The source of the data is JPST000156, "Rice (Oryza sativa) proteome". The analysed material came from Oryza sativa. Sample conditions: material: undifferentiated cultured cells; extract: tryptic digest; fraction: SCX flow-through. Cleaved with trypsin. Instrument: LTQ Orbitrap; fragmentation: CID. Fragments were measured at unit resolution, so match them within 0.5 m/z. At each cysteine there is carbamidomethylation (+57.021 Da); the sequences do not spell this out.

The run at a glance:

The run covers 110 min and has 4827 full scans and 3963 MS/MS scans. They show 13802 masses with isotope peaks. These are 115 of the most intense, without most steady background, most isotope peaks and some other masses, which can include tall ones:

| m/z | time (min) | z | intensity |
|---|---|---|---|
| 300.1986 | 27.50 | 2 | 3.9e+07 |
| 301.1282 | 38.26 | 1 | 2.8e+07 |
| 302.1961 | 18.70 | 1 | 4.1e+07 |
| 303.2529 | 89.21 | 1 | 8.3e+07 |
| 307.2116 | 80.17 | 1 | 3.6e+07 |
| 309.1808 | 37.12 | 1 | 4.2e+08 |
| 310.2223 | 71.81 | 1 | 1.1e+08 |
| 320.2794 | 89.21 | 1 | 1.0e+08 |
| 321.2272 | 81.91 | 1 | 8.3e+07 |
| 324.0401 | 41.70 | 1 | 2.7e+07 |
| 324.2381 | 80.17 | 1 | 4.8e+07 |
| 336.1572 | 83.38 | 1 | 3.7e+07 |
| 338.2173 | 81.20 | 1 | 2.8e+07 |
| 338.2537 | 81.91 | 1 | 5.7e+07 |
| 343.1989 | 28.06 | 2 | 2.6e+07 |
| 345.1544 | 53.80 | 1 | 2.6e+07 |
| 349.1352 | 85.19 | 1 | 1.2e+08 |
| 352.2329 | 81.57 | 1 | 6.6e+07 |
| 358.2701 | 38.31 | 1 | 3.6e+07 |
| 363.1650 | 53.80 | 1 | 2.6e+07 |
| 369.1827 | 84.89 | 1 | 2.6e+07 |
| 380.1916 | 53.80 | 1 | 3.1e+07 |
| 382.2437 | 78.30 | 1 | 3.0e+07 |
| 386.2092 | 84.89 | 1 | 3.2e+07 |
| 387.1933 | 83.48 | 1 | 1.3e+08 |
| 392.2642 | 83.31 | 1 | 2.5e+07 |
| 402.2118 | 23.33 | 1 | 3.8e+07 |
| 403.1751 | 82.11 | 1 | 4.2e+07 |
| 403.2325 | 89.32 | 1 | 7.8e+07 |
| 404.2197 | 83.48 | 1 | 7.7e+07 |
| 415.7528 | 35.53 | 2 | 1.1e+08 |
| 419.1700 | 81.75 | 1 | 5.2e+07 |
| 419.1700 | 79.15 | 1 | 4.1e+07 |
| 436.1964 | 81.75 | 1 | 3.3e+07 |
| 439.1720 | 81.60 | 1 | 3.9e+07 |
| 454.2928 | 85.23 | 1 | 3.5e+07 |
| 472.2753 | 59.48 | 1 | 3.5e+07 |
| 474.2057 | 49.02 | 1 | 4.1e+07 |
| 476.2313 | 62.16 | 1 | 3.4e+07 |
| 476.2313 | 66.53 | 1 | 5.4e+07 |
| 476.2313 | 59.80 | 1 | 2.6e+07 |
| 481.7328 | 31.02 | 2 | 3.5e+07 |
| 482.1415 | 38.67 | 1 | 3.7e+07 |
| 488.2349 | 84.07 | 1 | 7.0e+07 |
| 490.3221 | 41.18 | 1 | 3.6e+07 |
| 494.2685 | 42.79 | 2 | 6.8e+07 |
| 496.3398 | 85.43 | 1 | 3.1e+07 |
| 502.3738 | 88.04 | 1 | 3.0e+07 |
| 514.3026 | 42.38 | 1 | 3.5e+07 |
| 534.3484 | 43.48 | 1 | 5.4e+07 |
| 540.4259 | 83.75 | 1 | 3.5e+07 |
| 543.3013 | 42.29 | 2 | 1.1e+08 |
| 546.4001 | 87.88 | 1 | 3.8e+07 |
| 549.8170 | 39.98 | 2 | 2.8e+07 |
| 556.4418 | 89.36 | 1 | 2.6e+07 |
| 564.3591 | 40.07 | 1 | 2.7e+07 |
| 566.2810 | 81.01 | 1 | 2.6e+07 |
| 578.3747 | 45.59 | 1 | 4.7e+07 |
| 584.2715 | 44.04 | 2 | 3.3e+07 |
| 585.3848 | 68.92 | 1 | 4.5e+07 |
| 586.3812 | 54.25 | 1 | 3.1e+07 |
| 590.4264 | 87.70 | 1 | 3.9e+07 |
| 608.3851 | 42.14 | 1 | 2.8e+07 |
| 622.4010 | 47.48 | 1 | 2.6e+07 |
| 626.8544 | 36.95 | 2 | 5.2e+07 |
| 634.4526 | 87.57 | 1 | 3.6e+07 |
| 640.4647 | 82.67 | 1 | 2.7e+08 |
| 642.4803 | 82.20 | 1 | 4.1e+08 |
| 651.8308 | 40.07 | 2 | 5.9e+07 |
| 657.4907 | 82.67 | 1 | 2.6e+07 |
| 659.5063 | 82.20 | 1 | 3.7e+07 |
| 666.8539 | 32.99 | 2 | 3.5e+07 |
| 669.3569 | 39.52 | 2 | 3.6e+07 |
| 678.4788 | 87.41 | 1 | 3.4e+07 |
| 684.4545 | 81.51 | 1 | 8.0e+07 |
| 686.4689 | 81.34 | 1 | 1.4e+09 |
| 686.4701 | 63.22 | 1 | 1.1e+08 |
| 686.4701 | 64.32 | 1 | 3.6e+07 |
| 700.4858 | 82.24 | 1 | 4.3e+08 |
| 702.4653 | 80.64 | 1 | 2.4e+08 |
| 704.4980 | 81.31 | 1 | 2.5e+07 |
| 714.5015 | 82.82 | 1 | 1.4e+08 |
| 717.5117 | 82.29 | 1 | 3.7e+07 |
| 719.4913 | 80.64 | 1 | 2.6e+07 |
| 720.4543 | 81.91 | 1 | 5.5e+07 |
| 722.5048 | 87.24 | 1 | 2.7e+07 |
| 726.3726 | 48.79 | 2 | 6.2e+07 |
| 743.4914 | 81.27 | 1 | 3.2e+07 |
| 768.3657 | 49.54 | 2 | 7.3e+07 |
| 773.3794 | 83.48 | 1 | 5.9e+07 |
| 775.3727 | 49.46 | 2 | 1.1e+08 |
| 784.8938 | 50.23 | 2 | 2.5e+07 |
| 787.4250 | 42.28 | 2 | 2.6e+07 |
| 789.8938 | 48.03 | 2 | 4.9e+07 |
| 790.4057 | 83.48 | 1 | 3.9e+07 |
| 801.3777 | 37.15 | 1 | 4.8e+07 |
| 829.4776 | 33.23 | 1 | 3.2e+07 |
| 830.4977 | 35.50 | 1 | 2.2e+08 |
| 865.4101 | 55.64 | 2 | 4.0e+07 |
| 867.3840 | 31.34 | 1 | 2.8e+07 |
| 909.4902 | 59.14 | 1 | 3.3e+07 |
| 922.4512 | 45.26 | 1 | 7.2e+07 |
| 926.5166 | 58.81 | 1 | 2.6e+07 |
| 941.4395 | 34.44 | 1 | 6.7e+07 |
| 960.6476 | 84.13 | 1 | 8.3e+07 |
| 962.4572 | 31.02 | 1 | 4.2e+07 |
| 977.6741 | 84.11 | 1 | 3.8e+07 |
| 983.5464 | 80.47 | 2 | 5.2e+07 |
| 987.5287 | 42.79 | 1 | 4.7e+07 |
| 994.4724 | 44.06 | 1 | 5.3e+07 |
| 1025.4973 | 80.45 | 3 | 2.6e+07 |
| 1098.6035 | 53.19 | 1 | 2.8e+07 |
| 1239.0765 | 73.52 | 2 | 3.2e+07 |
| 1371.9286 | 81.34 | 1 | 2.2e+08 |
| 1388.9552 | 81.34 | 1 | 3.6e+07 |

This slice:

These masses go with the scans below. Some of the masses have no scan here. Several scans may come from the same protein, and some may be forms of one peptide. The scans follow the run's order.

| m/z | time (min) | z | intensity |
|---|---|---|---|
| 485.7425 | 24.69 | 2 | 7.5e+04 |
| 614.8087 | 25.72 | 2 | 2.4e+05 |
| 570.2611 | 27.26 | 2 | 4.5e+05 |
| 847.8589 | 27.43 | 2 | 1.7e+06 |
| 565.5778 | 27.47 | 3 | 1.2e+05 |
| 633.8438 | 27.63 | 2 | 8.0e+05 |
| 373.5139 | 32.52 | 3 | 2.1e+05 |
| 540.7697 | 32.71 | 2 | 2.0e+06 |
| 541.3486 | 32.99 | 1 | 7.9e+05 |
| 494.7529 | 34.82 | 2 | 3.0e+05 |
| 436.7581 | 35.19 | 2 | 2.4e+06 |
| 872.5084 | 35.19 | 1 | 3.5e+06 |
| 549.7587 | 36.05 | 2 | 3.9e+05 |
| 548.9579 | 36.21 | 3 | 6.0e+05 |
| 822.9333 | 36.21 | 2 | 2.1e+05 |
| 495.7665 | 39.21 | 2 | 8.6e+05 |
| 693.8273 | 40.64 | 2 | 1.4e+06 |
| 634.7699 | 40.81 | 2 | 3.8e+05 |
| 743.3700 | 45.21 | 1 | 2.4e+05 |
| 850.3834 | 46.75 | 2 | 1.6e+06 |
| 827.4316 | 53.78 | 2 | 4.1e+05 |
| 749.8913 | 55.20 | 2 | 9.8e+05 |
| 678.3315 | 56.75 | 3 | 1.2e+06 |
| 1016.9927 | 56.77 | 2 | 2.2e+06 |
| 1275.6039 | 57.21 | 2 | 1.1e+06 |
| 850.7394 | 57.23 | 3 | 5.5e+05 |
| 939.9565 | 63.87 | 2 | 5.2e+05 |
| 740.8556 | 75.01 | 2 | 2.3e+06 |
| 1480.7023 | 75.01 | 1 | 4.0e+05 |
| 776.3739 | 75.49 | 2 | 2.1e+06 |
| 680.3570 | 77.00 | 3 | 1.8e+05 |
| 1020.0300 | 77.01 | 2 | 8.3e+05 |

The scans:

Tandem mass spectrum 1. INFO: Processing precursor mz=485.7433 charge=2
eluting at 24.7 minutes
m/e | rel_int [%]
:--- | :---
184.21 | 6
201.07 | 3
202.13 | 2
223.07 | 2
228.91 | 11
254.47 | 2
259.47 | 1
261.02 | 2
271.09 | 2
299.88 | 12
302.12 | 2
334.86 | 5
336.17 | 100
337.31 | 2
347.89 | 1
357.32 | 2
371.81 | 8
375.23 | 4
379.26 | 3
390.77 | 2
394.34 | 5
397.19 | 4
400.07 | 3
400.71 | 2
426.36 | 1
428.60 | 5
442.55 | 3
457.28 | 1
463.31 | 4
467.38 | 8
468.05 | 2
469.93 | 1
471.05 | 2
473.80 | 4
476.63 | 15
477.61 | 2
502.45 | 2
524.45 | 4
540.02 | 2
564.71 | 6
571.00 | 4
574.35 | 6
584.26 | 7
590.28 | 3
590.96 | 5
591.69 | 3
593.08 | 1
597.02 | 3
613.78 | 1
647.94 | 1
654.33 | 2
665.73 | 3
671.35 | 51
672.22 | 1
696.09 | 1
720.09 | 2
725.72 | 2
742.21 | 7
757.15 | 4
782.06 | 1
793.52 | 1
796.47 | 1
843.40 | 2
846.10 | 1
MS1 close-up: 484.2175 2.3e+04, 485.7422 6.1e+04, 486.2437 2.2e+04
What each peak is:
mz,ion
574.35,y5
671.35,y6 +P
336.17,y6++
742.21,y7 +A
228.91,b2 +DL
299.88,b3 +A
397.19,b4 +P
379.26,b4-H2O
201.07,a2
476.63,precursor-H2O++
672.22,y6 M+1
Possible sequences:
- DLAPPACAR | firm, 99%
Source protein: a variant or close relative of 33 kDa secretory protein (Os08g0136800, A3BPF7)

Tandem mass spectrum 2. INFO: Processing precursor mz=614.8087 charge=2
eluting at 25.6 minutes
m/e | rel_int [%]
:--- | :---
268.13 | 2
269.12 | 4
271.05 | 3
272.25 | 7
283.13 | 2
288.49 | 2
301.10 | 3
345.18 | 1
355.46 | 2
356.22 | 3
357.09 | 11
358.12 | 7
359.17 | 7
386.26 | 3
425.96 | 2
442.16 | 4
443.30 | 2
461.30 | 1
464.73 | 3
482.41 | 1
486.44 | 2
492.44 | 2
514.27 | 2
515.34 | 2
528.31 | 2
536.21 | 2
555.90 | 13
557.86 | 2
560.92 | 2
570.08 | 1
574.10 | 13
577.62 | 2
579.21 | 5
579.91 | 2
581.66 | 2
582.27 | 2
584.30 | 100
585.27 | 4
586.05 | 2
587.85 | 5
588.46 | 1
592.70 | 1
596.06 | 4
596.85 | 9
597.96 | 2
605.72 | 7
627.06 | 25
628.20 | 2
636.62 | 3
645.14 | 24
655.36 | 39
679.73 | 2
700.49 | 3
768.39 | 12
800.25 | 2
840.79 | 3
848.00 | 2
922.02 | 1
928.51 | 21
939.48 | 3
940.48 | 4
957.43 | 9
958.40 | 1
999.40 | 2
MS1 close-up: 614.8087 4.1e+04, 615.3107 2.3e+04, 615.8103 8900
What each peak is:
mz,ion
272.25,y2 +PR
386.26,y3 +N
584.30,y5 +PT
655.36,y6 +A
768.39,y7 +L
928.51,y8 +C
464.73,y8++
557.86,y10++ +SV
301.10,b4
574.10,b6 +CL
645.14,b7 +A
957.43,b10 +PTN
939.48,b10-H2O
940.48,b10-NH3
585.27,y5 M+1
958.40,b10 M+1
Possible sequences:
- GGSVCLAPTNPR | firm, 99%
Source protein: Ricin B-like lectin R40C1 (R40C1, Q10M12)

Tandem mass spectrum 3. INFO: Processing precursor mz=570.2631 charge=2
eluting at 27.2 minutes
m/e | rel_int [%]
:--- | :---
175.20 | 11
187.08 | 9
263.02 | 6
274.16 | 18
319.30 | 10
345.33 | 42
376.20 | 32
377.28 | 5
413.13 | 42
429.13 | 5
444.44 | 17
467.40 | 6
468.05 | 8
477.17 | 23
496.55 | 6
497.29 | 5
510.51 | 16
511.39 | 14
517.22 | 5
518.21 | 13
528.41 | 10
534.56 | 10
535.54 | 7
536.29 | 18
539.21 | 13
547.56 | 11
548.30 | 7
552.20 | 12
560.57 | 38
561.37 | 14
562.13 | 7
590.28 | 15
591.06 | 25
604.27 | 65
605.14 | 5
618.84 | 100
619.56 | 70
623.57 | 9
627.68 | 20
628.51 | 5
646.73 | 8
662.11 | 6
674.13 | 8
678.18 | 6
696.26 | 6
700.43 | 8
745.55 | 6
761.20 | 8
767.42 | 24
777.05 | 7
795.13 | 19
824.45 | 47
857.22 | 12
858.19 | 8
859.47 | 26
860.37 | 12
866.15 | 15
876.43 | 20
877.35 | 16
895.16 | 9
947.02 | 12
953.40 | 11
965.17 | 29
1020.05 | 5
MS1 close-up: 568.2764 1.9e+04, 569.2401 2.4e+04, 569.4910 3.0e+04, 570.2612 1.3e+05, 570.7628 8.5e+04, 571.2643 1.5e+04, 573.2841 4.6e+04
What each peak is:
mz,ion
175.20,y1 +R
274.16,y2 +V
345.33,y3 +A
444.44,y4 +V
604.27,y5 +C
767.42,y6 +Y
824.45,y7 +G
413.13,y7++
953.40,y8 +E
477.17,y8++
187.08,b2 +AD
536.29,b5 +EGY
696.26,b6 +C
795.13,b7 +V
866.15,b8 +A
518.21,b5-H2O
678.18,b6-H2O
605.14,y5 M+1
Possible sequences:
- ADEGYCVAVR | firm, 99%
Source protein: Ricin B-like lectin R40C1 (R40C1, Q10M12)

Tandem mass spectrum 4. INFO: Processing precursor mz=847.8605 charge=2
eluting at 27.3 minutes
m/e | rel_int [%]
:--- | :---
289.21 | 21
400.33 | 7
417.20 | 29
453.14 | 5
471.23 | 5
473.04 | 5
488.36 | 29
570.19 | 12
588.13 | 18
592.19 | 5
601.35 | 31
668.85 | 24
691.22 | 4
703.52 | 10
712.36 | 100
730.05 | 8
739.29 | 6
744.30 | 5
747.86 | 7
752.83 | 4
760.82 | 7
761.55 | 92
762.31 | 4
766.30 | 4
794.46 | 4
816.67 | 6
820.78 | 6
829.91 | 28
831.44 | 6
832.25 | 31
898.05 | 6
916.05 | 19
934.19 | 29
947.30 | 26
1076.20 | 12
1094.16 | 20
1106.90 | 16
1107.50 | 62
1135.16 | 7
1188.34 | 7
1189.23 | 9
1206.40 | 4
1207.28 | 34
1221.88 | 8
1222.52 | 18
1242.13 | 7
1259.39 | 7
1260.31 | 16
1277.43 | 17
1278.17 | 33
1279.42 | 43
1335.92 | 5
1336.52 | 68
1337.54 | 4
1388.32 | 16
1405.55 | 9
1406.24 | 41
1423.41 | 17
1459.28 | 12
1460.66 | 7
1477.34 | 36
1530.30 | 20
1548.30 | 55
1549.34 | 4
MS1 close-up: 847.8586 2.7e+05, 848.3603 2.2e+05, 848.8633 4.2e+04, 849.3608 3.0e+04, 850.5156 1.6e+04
What each peak is:
mz,ion
289.21,y3 +AAK
417.20,y4 +Q
488.36,y5 +A
601.35,y6 +L
832.25,y8 +AC
947.30,y9 +D
1107.50,y10 +C
1222.52,y11 +D
1279.42,y12 +G
1336.52,y13 +G
668.85,y13++
1423.41,y14 +S
712.36,y14++
473.04,b6
588.13,b7 +D
934.19,b10 +CDA
1094.16,b11 +C
1207.28,b12 +L
1278.17,b13 +A
1406.24,b14 +Q
1477.34,b15 +A
1548.30,b16 +A
471.23,y5-NH3
744.30,y7-NH3
1405.55,y14-H2O
752.83,y15-H2O++
570.19,b7-H2O
730.05,b8-H2O
916.05,b10-H2O
1076.20,b11-H2O
1189.23,b12-H2O
1260.31,b13-H2O
1388.32,b14-H2O
1459.28,b15-H2O
1530.30,b16-H2O
761.55,y7 or y15++
1337.54,y13 M+1
1549.34,b16 M+1
Possible sequences:
- GDVSGGDCDACLAQAAK | firm, 99%
Source protein: 33 kDa secretory protein (Os08g0136800, A3BPF7)

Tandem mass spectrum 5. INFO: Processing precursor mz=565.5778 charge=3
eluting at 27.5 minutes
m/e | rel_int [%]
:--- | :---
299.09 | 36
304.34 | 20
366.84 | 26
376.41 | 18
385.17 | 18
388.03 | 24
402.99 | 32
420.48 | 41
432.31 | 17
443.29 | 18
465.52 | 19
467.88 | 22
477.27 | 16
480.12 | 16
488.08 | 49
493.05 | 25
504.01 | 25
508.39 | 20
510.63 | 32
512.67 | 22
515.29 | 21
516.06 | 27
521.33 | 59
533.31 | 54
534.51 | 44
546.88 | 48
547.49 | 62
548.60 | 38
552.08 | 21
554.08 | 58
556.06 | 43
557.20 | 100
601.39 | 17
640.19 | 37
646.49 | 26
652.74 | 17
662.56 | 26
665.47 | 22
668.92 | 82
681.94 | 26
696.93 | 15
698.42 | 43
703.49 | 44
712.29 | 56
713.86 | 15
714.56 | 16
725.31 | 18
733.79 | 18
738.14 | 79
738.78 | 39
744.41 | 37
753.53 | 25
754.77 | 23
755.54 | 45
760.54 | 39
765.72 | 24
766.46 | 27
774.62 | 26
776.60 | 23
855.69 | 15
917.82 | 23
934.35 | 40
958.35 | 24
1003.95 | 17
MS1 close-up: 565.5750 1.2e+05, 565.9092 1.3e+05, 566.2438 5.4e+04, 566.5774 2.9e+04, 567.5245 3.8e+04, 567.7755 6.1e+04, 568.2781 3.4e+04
The same neutral mass as scan 4, at another charge and at about the same time. Recurring here: that scan's b10, y5, y6, y13++ and y14++.
What each peak is:
mz,ion
488.08,y5
601.39,y6 +L
554.08,y10++
668.92,y13++ +GGD
712.29,y14++ +S
432.31,b9++
934.35,b10 +A
467.88,b10++
547.49,b11++ +C
640.19,y12++ or b13++
Possible sequences:
- GDVSGGDCDACLAQAAK | good, 90%
Source protein: 33 kDa secretory protein (Os08g0136800, A3BPF7)

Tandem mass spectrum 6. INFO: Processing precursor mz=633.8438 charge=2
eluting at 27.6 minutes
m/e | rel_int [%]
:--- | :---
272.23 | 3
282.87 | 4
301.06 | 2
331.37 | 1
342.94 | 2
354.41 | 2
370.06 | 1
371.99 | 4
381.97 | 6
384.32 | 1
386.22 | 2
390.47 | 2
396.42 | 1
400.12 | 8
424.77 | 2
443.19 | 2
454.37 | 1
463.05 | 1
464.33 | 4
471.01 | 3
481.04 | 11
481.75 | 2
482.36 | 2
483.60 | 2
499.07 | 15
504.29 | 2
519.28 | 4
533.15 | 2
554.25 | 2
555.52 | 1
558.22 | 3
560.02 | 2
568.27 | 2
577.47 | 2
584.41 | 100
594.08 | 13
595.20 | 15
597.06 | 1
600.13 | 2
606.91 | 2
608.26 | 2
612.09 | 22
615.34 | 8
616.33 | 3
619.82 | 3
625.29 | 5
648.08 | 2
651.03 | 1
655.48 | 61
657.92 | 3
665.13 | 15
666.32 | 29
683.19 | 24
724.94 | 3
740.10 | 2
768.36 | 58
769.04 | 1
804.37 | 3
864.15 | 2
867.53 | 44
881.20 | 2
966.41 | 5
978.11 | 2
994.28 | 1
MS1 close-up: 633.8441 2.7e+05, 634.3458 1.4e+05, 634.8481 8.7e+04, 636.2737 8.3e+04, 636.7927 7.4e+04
What each peak is:
mz,ion
272.23,y2 +PR
386.22,y3 +N
584.41,y5 +PT
655.48,y6 +A
768.36,y7 +L
867.53,y8 +V
966.41,y9 +V
400.12,b4
499.07,b5 +V
612.09,b6 +L
683.19,b7 +A
381.97,b4-H2O
481.04,b5-H2O
594.08,b6-H2O
595.20,b6-NH3
665.13,b7-H2O
666.32,b7-NH3
371.99,a4
Possible sequences:
- EGNVVLAPTNPR | firm, 99%
Source protein: Ricin B-like lectin R40C1 (R40C1, Q10M12)

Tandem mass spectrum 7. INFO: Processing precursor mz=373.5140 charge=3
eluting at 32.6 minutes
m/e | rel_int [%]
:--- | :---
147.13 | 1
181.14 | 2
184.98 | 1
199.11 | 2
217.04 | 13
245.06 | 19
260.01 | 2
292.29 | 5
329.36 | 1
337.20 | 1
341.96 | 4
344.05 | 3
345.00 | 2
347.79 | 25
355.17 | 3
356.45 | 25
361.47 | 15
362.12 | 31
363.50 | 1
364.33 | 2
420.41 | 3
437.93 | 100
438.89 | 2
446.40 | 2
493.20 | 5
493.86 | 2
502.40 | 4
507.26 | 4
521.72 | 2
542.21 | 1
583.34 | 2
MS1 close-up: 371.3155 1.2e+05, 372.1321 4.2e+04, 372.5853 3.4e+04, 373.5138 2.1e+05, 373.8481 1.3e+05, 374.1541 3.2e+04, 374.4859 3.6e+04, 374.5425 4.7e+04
What each peak is:
mz,ion
356.45,y5++
437.93,y6++ +Y
502.40,y7++ +E
245.06,b2 +DE
493.20,y7-H2O++
217.04,a2
Possible sequences:
- DEYQHWIK | firm, 99%
Source protein: Ricin B-like lectin R40C1 (R40C1, Q10M12) (or a close relative)

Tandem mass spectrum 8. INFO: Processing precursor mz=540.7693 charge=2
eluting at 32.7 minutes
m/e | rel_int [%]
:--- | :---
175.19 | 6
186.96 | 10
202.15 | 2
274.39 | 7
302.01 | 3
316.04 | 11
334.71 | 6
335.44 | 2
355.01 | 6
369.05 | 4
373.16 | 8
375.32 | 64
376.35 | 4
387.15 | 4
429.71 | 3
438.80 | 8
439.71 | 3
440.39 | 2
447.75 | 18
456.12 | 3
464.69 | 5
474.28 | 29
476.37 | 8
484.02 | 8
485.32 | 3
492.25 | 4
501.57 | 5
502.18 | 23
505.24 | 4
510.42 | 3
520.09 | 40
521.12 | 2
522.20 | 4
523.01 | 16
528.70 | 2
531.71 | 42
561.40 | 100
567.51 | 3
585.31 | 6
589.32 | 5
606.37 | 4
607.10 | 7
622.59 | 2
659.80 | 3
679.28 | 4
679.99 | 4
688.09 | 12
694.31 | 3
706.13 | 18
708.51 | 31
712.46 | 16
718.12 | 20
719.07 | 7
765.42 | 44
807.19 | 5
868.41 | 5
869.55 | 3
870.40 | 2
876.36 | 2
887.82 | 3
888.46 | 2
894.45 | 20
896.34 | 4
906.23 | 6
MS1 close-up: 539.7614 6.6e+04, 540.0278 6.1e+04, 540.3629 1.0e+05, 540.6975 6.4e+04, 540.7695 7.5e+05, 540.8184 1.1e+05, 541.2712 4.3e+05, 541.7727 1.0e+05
What each peak is:
mz,ion
175.19,y1 +R
375.32,y3 +TV
474.28,y4 +V
561.40,y5 +S
708.51,y6 +F
765.42,y7 +G
894.45,y8 +E
447.75,y8++
186.96,b2 +AD
316.04,b3 +E
373.16,b4 +G
520.09,b5 +F
607.10,b6 +S
706.13,b7 +V
876.36,y8-H2O
502.18,b5-H2O
589.32,b6-H2O
688.09,b7-H2O
888.46,b9-H2O
531.71,precursor-H2O++
376.35,y3 M+1
521.12,b5 M+1
Possible sequences:
- ADEGFSVTVR | firm, 99%
Source protein: Ricin B-like lectin R40C1 (R40C1, Q10M12)

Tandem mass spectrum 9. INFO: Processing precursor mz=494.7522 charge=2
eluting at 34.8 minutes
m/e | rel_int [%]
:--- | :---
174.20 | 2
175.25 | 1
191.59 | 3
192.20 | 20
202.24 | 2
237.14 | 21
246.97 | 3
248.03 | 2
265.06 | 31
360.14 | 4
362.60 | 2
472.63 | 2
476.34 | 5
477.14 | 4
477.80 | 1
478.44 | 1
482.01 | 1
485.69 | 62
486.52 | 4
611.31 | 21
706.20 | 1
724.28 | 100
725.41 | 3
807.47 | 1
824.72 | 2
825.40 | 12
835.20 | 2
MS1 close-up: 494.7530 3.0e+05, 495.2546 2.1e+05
What each peak is:
mz,ion
611.31,y5
724.28,y6 +I
362.60,y6++
825.40,y7 +T
265.06,b2 +YT
246.97,b2-H2O
360.14,b3-H2O
237.14,a2
485.69,precursor-H2O++
725.41,y6 M+1
Possible sequences:
- YTIDTFTK | firm, 99%
Source protein: ATP synthase (Os02g0131300, A3A2T4)

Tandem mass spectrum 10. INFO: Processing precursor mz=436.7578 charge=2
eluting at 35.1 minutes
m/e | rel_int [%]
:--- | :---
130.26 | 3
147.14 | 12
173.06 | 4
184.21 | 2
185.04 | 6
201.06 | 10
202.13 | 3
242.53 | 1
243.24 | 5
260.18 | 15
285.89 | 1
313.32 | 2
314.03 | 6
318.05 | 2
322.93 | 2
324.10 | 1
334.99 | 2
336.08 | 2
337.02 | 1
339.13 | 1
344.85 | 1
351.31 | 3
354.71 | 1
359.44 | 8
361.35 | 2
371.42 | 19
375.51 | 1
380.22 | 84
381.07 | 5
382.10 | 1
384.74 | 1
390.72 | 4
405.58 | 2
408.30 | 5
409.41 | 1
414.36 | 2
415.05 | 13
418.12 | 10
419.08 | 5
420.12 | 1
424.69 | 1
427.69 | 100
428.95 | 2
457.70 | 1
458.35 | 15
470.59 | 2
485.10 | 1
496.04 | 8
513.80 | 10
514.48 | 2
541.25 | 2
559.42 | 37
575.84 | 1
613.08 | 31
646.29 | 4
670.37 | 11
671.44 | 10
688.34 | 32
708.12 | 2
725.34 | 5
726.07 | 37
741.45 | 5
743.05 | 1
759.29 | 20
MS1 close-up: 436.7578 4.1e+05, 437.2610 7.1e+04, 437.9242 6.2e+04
What each peak is:
mz,ion
147.14,y1 +K
260.18,y2 +L
359.44,y3 +V
458.35,y4 +V
559.42,y5 +T
688.34,y6 +E
759.29,y7 +A
380.22,y7++
185.04,b2 +(+42.01)-AA
314.03,b3 +E
415.05,b4 +T
613.08,b6 +VV
726.07,b7 +L
670.37,y6-H2O
741.45,y7-H2O
371.42,y7-H2O++
496.04,b5-H2O
427.69,precursor-H2O++
Possible sequences:
- (+42.01)-AAETVVLK | firm, 98%
Source protein: Copper chaperone homolog CCH (P0476H10.30-1, A3A7K7)

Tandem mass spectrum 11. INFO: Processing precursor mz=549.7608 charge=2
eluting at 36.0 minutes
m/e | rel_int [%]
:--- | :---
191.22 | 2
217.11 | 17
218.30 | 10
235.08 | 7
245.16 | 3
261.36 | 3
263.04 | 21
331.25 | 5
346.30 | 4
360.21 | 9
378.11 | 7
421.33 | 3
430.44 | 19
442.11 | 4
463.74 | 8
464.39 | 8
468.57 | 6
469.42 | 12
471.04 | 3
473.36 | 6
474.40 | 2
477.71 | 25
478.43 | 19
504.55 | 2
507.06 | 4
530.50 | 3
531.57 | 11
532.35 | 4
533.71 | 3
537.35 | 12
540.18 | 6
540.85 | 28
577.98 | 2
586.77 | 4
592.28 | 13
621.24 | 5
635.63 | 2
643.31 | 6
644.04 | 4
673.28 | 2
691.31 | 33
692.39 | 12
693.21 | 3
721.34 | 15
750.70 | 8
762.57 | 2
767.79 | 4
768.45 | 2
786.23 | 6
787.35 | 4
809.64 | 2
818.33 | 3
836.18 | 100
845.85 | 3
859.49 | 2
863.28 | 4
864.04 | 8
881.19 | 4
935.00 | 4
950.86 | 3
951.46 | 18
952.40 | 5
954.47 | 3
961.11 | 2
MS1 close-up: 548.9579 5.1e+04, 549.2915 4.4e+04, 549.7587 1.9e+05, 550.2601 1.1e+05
What each peak is:
mz,ion
331.25,y3 +IAK
478.43,y4 +F
592.28,y5 +N
721.34,y6 +E
836.18,y7 +D
951.46,y8 +D
263.04,b2 +FD
378.11,b3 +D
507.06,b4 +E
621.24,b5 +N
952.40,b8 +FIA
818.33,y7-H2O
245.16,b2-H2O
360.21,b3-H2O
863.28,b7-H2O
235.08,a2
540.85,precursor-H2O++
Possible sequences:
- FDDENFIAK | firm, 99%
Source protein: Peptidyl-prolyl cis-trans isomerase (OsJ_13071, B9F6X2)

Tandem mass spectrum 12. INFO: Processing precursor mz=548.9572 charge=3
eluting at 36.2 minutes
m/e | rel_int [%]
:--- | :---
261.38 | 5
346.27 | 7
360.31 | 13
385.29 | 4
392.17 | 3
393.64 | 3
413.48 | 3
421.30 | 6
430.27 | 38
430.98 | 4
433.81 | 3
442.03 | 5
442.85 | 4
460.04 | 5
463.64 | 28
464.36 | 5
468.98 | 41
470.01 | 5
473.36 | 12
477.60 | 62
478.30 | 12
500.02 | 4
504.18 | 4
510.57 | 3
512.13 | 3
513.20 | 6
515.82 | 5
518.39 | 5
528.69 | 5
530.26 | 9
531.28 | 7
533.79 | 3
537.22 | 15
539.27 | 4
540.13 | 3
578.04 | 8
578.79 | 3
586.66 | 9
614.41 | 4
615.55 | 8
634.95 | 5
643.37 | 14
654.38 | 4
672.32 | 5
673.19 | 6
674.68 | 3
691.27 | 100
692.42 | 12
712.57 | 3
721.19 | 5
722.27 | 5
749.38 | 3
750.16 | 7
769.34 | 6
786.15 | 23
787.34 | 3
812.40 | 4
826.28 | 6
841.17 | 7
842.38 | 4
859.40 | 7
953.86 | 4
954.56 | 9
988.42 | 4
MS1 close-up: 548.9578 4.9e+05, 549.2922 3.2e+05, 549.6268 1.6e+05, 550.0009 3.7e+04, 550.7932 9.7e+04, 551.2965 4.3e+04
What each peak is:
mz,ion
360.31,y3 +VNK
473.36,y4 +L
691.27,y6 +FA
859.40,y8 +PA
430.27,y8++
515.82,y10++ +GN
672.32,b6
954.56,b9 +NPA
477.60,b9++
586.66,b11++ +FA
643.37,b12++ +L
654.38,b6-H2O
468.98,b9-H2O++
692.42,y6 M+1
Possible sequences:
- IKDEEGNPAFALVNK | firm, 99%
Source protein: Ricin B-like lectin R40C1 (R40C1, Q10M12)

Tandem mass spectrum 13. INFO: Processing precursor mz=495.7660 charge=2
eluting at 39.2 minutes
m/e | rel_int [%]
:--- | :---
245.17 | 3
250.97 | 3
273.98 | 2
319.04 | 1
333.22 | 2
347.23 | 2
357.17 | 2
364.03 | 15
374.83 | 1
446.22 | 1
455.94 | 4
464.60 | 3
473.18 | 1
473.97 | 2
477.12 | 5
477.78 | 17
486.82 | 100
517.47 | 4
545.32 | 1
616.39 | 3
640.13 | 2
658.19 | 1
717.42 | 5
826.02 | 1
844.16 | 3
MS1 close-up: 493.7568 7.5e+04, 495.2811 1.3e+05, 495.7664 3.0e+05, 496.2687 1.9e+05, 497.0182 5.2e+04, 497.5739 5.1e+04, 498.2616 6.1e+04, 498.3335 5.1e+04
What each peak is:
mz,ion
333.22,y2 +WK
616.39,y5 +VAL
717.42,y6 +T
273.98,b3 +DGT
640.13,b7-H2O
347.23,a4
486.82,precursor-H2O++
Possible sequences:
- DGTTVALWK | firm, 99%
Source protein: Ricin B-like lectin R40C1 (R40C1, Q10M12)

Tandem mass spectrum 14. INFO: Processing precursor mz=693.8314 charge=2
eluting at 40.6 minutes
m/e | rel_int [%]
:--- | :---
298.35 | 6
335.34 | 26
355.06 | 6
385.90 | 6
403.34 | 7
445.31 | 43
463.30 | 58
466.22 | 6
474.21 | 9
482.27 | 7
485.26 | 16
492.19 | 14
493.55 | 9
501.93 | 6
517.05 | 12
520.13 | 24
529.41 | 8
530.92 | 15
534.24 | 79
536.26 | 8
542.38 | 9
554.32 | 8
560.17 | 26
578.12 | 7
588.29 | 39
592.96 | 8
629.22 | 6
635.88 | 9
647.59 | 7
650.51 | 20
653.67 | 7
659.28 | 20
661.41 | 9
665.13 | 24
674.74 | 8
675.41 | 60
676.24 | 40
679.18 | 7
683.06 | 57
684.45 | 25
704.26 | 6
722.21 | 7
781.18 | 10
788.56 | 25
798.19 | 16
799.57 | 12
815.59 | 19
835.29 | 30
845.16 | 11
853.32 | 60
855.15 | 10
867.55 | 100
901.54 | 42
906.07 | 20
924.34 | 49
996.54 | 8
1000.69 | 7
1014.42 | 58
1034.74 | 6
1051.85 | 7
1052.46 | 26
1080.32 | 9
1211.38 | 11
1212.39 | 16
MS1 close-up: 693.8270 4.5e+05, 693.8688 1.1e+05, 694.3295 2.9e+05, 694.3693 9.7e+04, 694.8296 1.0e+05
What each peak is:
mz,ion
335.34,y2 +CR
463.30,y3 +Q
534.24,y4 +A
704.26,y6 +GL
867.55,y7 +Y
1014.42,y8 +F
520.13,b5
683.06,b6 +Y
853.32,b8 +GL
924.34,b9 +A
1052.46,b10 +Q
1212.39,b11 +C
629.22,y5-H2O
355.06,b4-H2O
722.21,b7-H2O
835.29,b8-H2O
492.19,a5
665.13,b6-H2O or y11++
Possible sequences:
- GSEVFYGLAQCR | good, 90%
Source protein: 33 kDa secretory protein (Os08g0136800, A3BPF7)

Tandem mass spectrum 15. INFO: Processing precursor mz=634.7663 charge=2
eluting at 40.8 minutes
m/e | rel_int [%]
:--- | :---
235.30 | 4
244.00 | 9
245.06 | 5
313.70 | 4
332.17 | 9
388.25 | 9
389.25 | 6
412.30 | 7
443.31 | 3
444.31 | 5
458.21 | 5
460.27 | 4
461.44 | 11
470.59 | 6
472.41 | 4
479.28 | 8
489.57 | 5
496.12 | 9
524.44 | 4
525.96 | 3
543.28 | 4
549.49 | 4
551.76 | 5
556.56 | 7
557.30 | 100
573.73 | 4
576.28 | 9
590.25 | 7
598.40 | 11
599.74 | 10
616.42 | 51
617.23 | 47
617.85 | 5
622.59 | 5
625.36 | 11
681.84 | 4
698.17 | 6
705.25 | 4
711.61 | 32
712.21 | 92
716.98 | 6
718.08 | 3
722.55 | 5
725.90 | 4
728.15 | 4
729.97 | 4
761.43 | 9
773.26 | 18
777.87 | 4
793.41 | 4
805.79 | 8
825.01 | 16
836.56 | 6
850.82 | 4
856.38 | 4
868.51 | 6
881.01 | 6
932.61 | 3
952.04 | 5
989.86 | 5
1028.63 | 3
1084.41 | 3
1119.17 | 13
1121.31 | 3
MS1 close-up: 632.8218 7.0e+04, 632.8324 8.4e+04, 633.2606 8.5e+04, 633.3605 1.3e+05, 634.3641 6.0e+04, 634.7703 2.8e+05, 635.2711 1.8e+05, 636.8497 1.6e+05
What each peak is:
mz,ion
496.12,y4
625.36,y5 +E
712.21,y6 +S
825.01,y7 +I
1084.41,y9 +CV
444.31,b4
557.30,b5 +I
773.26,b7 +SE
Possible sequences:
- LACVISECGEM | fair, 65%
- another sequence or form | speculative, 35%
Source protein: Peptidyl-prolyl cis-trans isomerase (OsJ_13071, B9F6X2), if the peptide is right

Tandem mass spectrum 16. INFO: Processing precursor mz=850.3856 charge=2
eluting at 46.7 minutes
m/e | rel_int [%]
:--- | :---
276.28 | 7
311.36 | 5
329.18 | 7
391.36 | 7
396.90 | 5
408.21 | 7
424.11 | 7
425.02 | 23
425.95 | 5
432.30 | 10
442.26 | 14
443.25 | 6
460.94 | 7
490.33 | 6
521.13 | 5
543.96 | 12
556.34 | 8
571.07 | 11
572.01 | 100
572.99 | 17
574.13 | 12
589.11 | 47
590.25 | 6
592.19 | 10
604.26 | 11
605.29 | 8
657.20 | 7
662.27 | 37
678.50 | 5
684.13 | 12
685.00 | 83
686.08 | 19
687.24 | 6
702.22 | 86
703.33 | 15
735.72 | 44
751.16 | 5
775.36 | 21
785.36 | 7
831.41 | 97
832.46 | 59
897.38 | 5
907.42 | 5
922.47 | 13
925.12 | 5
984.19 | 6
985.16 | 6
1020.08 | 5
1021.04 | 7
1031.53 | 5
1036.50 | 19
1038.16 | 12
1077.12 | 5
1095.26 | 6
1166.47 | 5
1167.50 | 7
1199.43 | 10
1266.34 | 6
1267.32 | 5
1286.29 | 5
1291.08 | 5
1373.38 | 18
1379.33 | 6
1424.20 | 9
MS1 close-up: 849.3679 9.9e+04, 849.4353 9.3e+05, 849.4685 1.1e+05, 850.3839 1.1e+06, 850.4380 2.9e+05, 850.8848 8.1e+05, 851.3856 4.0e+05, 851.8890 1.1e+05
What each peak is:
mz,ion
276.28,y2 +TR
490.33,y4 +VD
605.29,y5 +D
662.27,y6 +G
775.36,y7 +I
922.47,y8 +F
1036.50,y9 +N
1199.43,y10 +Y
907.42,b7-H2O
897.38,a7
Possible sequences:
- YYSSYNFIGDVDTR | firm, 99%
Source protein: 33 kDa secretory protein (Os08g0136800, A3BPF7)

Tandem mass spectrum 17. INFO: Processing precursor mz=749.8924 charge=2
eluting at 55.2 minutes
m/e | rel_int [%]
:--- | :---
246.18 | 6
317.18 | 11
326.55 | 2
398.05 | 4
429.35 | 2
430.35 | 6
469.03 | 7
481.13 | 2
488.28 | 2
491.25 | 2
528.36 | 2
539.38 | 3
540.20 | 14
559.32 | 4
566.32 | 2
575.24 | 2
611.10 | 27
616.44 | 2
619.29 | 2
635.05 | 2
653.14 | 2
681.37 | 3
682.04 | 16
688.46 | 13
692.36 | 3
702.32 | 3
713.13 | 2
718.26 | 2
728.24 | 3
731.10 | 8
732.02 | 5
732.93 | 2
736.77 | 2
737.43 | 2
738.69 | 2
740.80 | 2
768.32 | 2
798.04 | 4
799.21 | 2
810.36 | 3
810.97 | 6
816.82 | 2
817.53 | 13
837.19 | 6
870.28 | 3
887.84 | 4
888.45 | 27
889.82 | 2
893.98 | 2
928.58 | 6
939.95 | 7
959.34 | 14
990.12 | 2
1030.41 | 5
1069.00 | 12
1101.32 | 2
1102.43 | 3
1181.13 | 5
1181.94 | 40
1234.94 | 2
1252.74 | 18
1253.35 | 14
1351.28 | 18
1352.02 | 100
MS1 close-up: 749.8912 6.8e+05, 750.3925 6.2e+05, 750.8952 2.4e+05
What each peak is:
mz,ion
246.18,y2 +VK
317.18,y3 +A
430.35,y4 +I
559.32,y5 +E
688.46,y6 +E
817.53,y7 +E
888.45,y8 +A
959.34,y9 +A
1030.41,y10 +A
1101.32,y11 +A
398.05,b5
469.03,b6 +A
540.20,b7 +A
611.10,b8 +A
682.04,b9 +A
1253.35,b14
870.28,y8-H2O
Possible sequences:
- (+42.01)-AAAAAAAAAEEEIAVK | firm, 99%
Source protein: Os01g0866700 protein (Os01g0866700, A0A0P0VAW1)

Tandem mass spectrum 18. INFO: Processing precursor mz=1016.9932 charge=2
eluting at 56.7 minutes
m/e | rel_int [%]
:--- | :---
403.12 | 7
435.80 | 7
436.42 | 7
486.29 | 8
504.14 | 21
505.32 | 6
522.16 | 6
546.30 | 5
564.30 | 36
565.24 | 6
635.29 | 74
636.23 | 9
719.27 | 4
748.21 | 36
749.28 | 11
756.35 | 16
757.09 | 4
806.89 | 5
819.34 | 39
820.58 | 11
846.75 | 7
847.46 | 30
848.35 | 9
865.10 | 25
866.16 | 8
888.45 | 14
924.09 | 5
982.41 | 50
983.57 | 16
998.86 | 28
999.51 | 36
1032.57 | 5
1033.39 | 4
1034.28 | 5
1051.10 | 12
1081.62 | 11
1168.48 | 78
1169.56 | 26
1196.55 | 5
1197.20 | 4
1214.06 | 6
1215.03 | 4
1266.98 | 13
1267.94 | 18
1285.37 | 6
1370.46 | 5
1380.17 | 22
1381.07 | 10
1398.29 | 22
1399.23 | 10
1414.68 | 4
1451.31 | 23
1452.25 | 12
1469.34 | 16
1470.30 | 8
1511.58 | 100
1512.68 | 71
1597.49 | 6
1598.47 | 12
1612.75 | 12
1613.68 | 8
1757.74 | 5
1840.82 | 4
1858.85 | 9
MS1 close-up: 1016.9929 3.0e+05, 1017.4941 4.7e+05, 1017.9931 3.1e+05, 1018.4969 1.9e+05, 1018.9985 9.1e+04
What each peak is:
mz,ion
564.30,y4
635.29,y5 +A
748.21,y6 +L
819.34,y7 +A
982.41,y8 +Y
1081.62,y9 +V
1168.48,y10 +S
1414.68,y12 +FV
1511.58,y13 +P
756.35,y13++
1612.75,y14 +T
806.89,y14++
888.45,y15++ +Y
522.16,b4
865.10,b7 +PFV
1285.37,b11
1597.49,b14 +LAQ
1858.85,b16 +CT
546.30,y4-H2O
403.12,b3-H2O
504.14,b4-H2O
847.46,b7-H2O
1034.28,b9-NH3
1196.55,b10-H2O
1840.82,b16-H2O
505.32,b4-H2O M+1
565.24,y4 M+1
636.23,y5 M+1
866.16,b7 M+1
983.57,y8 M+1
1169.56,y10 M+1
1512.68,y13 M+1
1613.68,y14 M+1
Possible sequences:
- EQYTPFVSVYALAQCTR | firm, 99%
Source protein: 33 kDa secretory protein (Os08g0136800, A3BPF7)

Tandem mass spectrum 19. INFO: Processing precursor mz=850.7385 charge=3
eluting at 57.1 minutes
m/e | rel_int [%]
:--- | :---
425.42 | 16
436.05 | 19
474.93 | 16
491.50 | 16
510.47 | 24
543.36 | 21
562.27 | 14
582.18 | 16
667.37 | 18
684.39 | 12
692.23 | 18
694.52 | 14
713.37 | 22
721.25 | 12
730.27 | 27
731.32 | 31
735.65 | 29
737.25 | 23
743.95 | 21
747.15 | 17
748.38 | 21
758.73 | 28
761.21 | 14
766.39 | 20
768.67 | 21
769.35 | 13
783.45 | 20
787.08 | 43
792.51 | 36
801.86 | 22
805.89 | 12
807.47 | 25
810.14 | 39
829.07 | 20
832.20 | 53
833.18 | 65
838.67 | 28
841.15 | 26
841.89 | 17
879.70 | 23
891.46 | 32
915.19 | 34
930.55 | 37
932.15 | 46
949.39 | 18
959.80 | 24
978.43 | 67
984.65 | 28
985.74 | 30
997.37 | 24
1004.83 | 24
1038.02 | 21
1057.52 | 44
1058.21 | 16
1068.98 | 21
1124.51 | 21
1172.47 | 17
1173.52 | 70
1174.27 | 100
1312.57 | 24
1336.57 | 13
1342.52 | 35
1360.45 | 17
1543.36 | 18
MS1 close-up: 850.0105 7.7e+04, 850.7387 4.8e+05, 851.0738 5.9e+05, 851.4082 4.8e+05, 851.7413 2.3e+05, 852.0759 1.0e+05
What each peak is:
mz,ion
562.27,y6
792.51,y8 +TE
978.43,y9 +W
761.21,y14++
810.14,y15++ +P
891.46,y16++ +Y
1004.83,y18++ +PE
543.36,b5
769.35,b7 +PE
1360.45,b12
730.27,b13++ +V
787.08,b14++ +L
930.55,b16++ +WT
1124.51,b20++
1174.27,b21++ +V
1058.21,b19-H2O++
Possible sequences:
- LAPFNPEYPDESVLWTESGDVGK | good, 90%
Source protein: Ricin B-like lectin R40C1 (R40C1, Q10M12)

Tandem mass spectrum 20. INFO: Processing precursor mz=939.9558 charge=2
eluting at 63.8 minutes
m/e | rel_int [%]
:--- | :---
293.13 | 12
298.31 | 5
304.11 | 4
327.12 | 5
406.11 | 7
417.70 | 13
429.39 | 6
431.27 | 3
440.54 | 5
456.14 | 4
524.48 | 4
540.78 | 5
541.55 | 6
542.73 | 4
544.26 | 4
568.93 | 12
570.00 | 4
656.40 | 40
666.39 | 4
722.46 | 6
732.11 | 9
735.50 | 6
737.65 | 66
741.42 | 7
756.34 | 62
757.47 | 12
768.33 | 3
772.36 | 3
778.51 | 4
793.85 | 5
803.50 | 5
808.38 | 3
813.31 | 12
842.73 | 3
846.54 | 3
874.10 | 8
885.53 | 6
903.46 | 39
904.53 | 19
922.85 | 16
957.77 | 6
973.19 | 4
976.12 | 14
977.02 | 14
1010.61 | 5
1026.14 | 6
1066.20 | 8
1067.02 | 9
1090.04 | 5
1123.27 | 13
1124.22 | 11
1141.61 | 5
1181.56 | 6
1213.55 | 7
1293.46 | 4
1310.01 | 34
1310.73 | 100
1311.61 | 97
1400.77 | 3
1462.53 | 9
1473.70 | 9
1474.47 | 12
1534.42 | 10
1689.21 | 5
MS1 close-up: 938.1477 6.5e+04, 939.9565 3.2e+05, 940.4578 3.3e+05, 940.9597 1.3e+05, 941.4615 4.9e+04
What each peak is:
mz,ion
756.34,y7
903.46,y8 +F
1066.20,y9 +Y
1213.55,y10 +F
1310.73,y11 +P
1473.70,y12 +Y
737.65,y12++
793.85,y13++ +I
293.13,b2 +YE
406.11,b3 +I
568.93,b4 +Y
666.39,b5 +P
813.31,b6 +F
976.12,b7 +Y
1123.27,b8 +F
1462.53,b11 +PLE
885.53,y8-H2O
1293.46,y11-NH3
570.00,b4 M+1
757.47,y7 M+1
904.53,y8 M+1
1124.22,b8 M+1
1311.61,y11 M+1
Possible sequences:
- YEIYPFYFPLEANGR | firm, 99%
Source protein: 33 kDa secretory protein (Os08g0136800, A3BPF7)

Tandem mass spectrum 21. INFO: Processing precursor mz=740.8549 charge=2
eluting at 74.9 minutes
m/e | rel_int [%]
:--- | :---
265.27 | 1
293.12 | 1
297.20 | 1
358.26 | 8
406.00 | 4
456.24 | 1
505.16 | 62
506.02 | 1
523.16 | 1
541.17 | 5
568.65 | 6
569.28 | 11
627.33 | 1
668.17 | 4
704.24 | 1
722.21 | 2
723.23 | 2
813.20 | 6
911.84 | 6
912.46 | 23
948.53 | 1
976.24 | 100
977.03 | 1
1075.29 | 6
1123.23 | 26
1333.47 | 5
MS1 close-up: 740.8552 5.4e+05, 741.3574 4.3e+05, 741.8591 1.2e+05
Relative to scan 20, this peptide measures about 398.20 Da lighter. Recurring here: scan 20's b3, b4, b6, b7 and b8. Shifted by that mass: that scan's y7 to 358.26 (y3 here), y8 to 505.16 (y4 here), y9 to 668.17 (y5 here), y11 to 912.46 (y7 here), y12 to 1075.29 (y8 here).
What each peak is:
mz,ion
358.26,y3 +PLE
505.16,y4 +F
668.17,y5 +Y
912.46,y7 +PF
1075.29,y8 +Y
406.00,b3 +YEI
569.28,b4 +Y
813.20,b6 +PF
976.24,b7 +Y
1123.23,b8 +F
1333.47,b10 +PL
541.17,a4
506.02,y4 M+1
Possible sequences:
- YEIYPFYFPLE | firm, 99%
Source protein: 33 kDa secretory protein (Os08g0136800, A3BPF7)

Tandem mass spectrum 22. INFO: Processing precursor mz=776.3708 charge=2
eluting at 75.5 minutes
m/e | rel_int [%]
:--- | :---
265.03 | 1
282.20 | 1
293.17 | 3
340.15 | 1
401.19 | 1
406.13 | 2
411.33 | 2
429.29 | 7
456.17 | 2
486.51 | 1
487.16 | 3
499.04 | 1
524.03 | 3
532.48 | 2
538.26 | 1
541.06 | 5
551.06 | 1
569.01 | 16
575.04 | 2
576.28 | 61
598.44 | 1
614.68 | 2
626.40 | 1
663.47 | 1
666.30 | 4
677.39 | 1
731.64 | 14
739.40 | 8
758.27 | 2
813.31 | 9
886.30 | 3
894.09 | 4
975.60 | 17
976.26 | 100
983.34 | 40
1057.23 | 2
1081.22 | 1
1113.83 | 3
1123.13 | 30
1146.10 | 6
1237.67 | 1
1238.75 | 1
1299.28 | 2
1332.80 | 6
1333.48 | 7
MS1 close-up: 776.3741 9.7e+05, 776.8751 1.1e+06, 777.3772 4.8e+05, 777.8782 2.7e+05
Relative to scan 21, the neutral mass is about 71.03 Da heavier. Recurring here: that scan's b3, b4, b6, b7, b8 and b10. Shifted by that mass: that scan's y3 to 429.29 (y4 here), y4 to 576.28 (y5 here), y5 to 739.40 (y6 here), y7 to 983.34 (y8 here).
What each peak is:
mz,ion
429.29,y4
576.28,y5 +F
739.40,y6 +Y
886.30,y7 +F
983.34,y8 +P
293.17,b2 +YE
406.13,b3 +I
569.01,b4 +Y
666.30,b5 +P
813.31,b6 +F
976.26,b7 +Y
1123.13,b8 +F
1333.48,b10 +PL
541.06,a4
Possible sequences:
- YEIYPFYFPLEA | firm, 99%
Source protein: 33 kDa secretory protein (Os08g0136800, A3BPF7)

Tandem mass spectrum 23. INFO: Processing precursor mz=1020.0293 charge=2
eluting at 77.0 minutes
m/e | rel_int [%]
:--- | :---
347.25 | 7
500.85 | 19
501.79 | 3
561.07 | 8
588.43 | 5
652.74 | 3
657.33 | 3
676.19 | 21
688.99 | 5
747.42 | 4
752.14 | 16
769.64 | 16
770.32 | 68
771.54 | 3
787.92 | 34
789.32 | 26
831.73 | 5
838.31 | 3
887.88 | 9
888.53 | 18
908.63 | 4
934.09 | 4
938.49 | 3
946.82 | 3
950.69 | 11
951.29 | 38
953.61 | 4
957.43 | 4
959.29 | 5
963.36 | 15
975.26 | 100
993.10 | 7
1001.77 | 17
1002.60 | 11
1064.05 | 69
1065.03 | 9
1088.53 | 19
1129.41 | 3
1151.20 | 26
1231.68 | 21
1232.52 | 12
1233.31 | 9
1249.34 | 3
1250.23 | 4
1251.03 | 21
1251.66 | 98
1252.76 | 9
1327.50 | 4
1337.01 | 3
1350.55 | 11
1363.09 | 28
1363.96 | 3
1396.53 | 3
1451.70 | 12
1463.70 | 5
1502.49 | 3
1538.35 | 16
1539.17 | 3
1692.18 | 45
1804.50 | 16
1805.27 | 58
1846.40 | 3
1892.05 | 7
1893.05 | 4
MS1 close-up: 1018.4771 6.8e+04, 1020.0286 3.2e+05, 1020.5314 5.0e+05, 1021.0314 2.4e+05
What each peak is:
mz,ion
347.25,y3 +ISK
561.07,y5 +DV
676.19,y6 +D
789.32,y7 +I
888.53,y8 +V
975.26,y9 +S
1088.53,y10 +I
1251.66,y11 +Y
1350.55,y12 +V
1451.70,y13 +T
769.64,y14++ +S
963.36,y18++
500.85,b5
688.99,b7 +ST
787.92,b8 +V
951.29,b9 +Y
1151.20,b11 +IS
957.43,y9-H2O
934.09,b9-NH3
501.79,b5 M+1
1252.76,y11 M+1
Possible sequences:
- (+42.01)-ASSNVSTVYISVIDDVISK | firm, 99%
Source protein: Os05g0292200 protein (Os05g0292200, Q0DJF8)

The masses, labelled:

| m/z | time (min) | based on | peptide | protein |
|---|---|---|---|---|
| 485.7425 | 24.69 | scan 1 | DLAPPACAR | a variant or close relative of 33 kDa secretory protein (A3BPF7) |
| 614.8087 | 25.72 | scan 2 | GGSVCLAPTNPR | R40C1 |
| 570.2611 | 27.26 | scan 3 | ADEGYCVAVR | R40C1 |
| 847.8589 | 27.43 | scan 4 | GDVSGGDCDACLAQAAK | 33 kDa secretory protein (A3BPF7) |
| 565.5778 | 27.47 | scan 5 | GDVSGGDCDACLAQAAK | 33 kDa secretory protein (A3BPF7) |
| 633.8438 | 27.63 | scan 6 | EGNVVLAPTNPR | R40C1 |
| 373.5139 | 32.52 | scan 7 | DEYQHWIK | R40C1 (or a close relative) |
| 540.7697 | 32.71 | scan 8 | ADEGFSVTVR | R40C1 |
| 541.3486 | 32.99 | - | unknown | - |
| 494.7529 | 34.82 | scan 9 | YTIDTFTK | ATP synthase (A3A2T4) |
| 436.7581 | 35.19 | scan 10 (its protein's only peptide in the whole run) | (+42.01)-AAETVVLK | Copper chaperone homolog CCH (A3A7K7) (rests on one peptide) |
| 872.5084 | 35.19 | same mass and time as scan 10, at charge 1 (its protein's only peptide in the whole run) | (+42.01)-AAETVVLK | Copper chaperone homolog CCH (A3A7K7) (rests on one peptide) |
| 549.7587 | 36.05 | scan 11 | FDDENFIAK | Peptidyl-prolyl cis-trans isomerase (B9F6X2) |
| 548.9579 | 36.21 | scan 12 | IKDEEGNPAFALVNK | R40C1 |
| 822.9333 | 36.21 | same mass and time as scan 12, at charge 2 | IKDEEGNPAFALVNK | R40C1 |
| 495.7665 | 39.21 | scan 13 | DGTTVALWK | R40C1 |
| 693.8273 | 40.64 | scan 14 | GSEVFYGLAQCR | 33 kDa secretory protein (A3BPF7) |
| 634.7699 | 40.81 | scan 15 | LACVISECGEM (uncertain) | Peptidyl-prolyl cis-trans isomerase (B9F6X2), if the peptide is right |
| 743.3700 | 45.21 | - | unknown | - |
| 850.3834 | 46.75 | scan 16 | YYSSYNFIGDVDTR | 33 kDa secretory protein (A3BPF7) |
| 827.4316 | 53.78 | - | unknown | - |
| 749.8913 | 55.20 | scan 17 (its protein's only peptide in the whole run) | (+42.01)-AAAAAAAAAEEEIAVK | Os01g0866700 protein (A0A0P0VAW1) (rests on one peptide) |
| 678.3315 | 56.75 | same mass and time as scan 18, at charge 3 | EQYTPFVSVYALAQCTR | 33 kDa secretory protein (A3BPF7) |
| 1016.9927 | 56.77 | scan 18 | EQYTPFVSVYALAQCTR | 33 kDa secretory protein (A3BPF7) |
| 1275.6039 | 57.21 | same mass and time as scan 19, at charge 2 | LAPFNPEYPDESVLWTESGDVGK | R40C1 |
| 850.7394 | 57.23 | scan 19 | LAPFNPEYPDESVLWTESGDVGK | R40C1 |
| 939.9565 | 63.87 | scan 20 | YEIYPFYFPLEANGR | 33 kDa secretory protein (A3BPF7) |
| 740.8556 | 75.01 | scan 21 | YEIYPFYFPLE | 33 kDa secretory protein (A3BPF7) |
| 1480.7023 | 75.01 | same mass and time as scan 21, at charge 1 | YEIYPFYFPLE | 33 kDa secretory protein (A3BPF7) |
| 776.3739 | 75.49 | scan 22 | YEIYPFYFPLEA | 33 kDa secretory protein (A3BPF7) |
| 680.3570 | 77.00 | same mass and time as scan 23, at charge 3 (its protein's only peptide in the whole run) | (+42.01)-ASSNVSTVYISVIDDVISK | Os05g0292200 protein (Q0DJF8) (rests on one peptide) |
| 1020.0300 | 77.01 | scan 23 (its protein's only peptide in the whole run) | (+42.01)-ASSNVSTVYISVIDDVISK | Os05g0292200 protein (Q0DJF8) (rests on one peptide) |

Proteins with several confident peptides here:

- Scans 1, 4, 5, 14, 16, 18, 20, 21 and 22: 8 peptides of 33 kDa secretory protein (Os08g0136800, A3BPF7) or of its close relatives.
- Scans 2, 3, 6, 7, 8, 12, 13 and 19: 8 peptides of Ricin B-like lectin R40C1 (R40C1, Q10M12). These scans cover residues 37-58, 74-88, 106-128, 206-235 and 326-334 of its 348 residues. 1 of the peptides could also come from a close relative.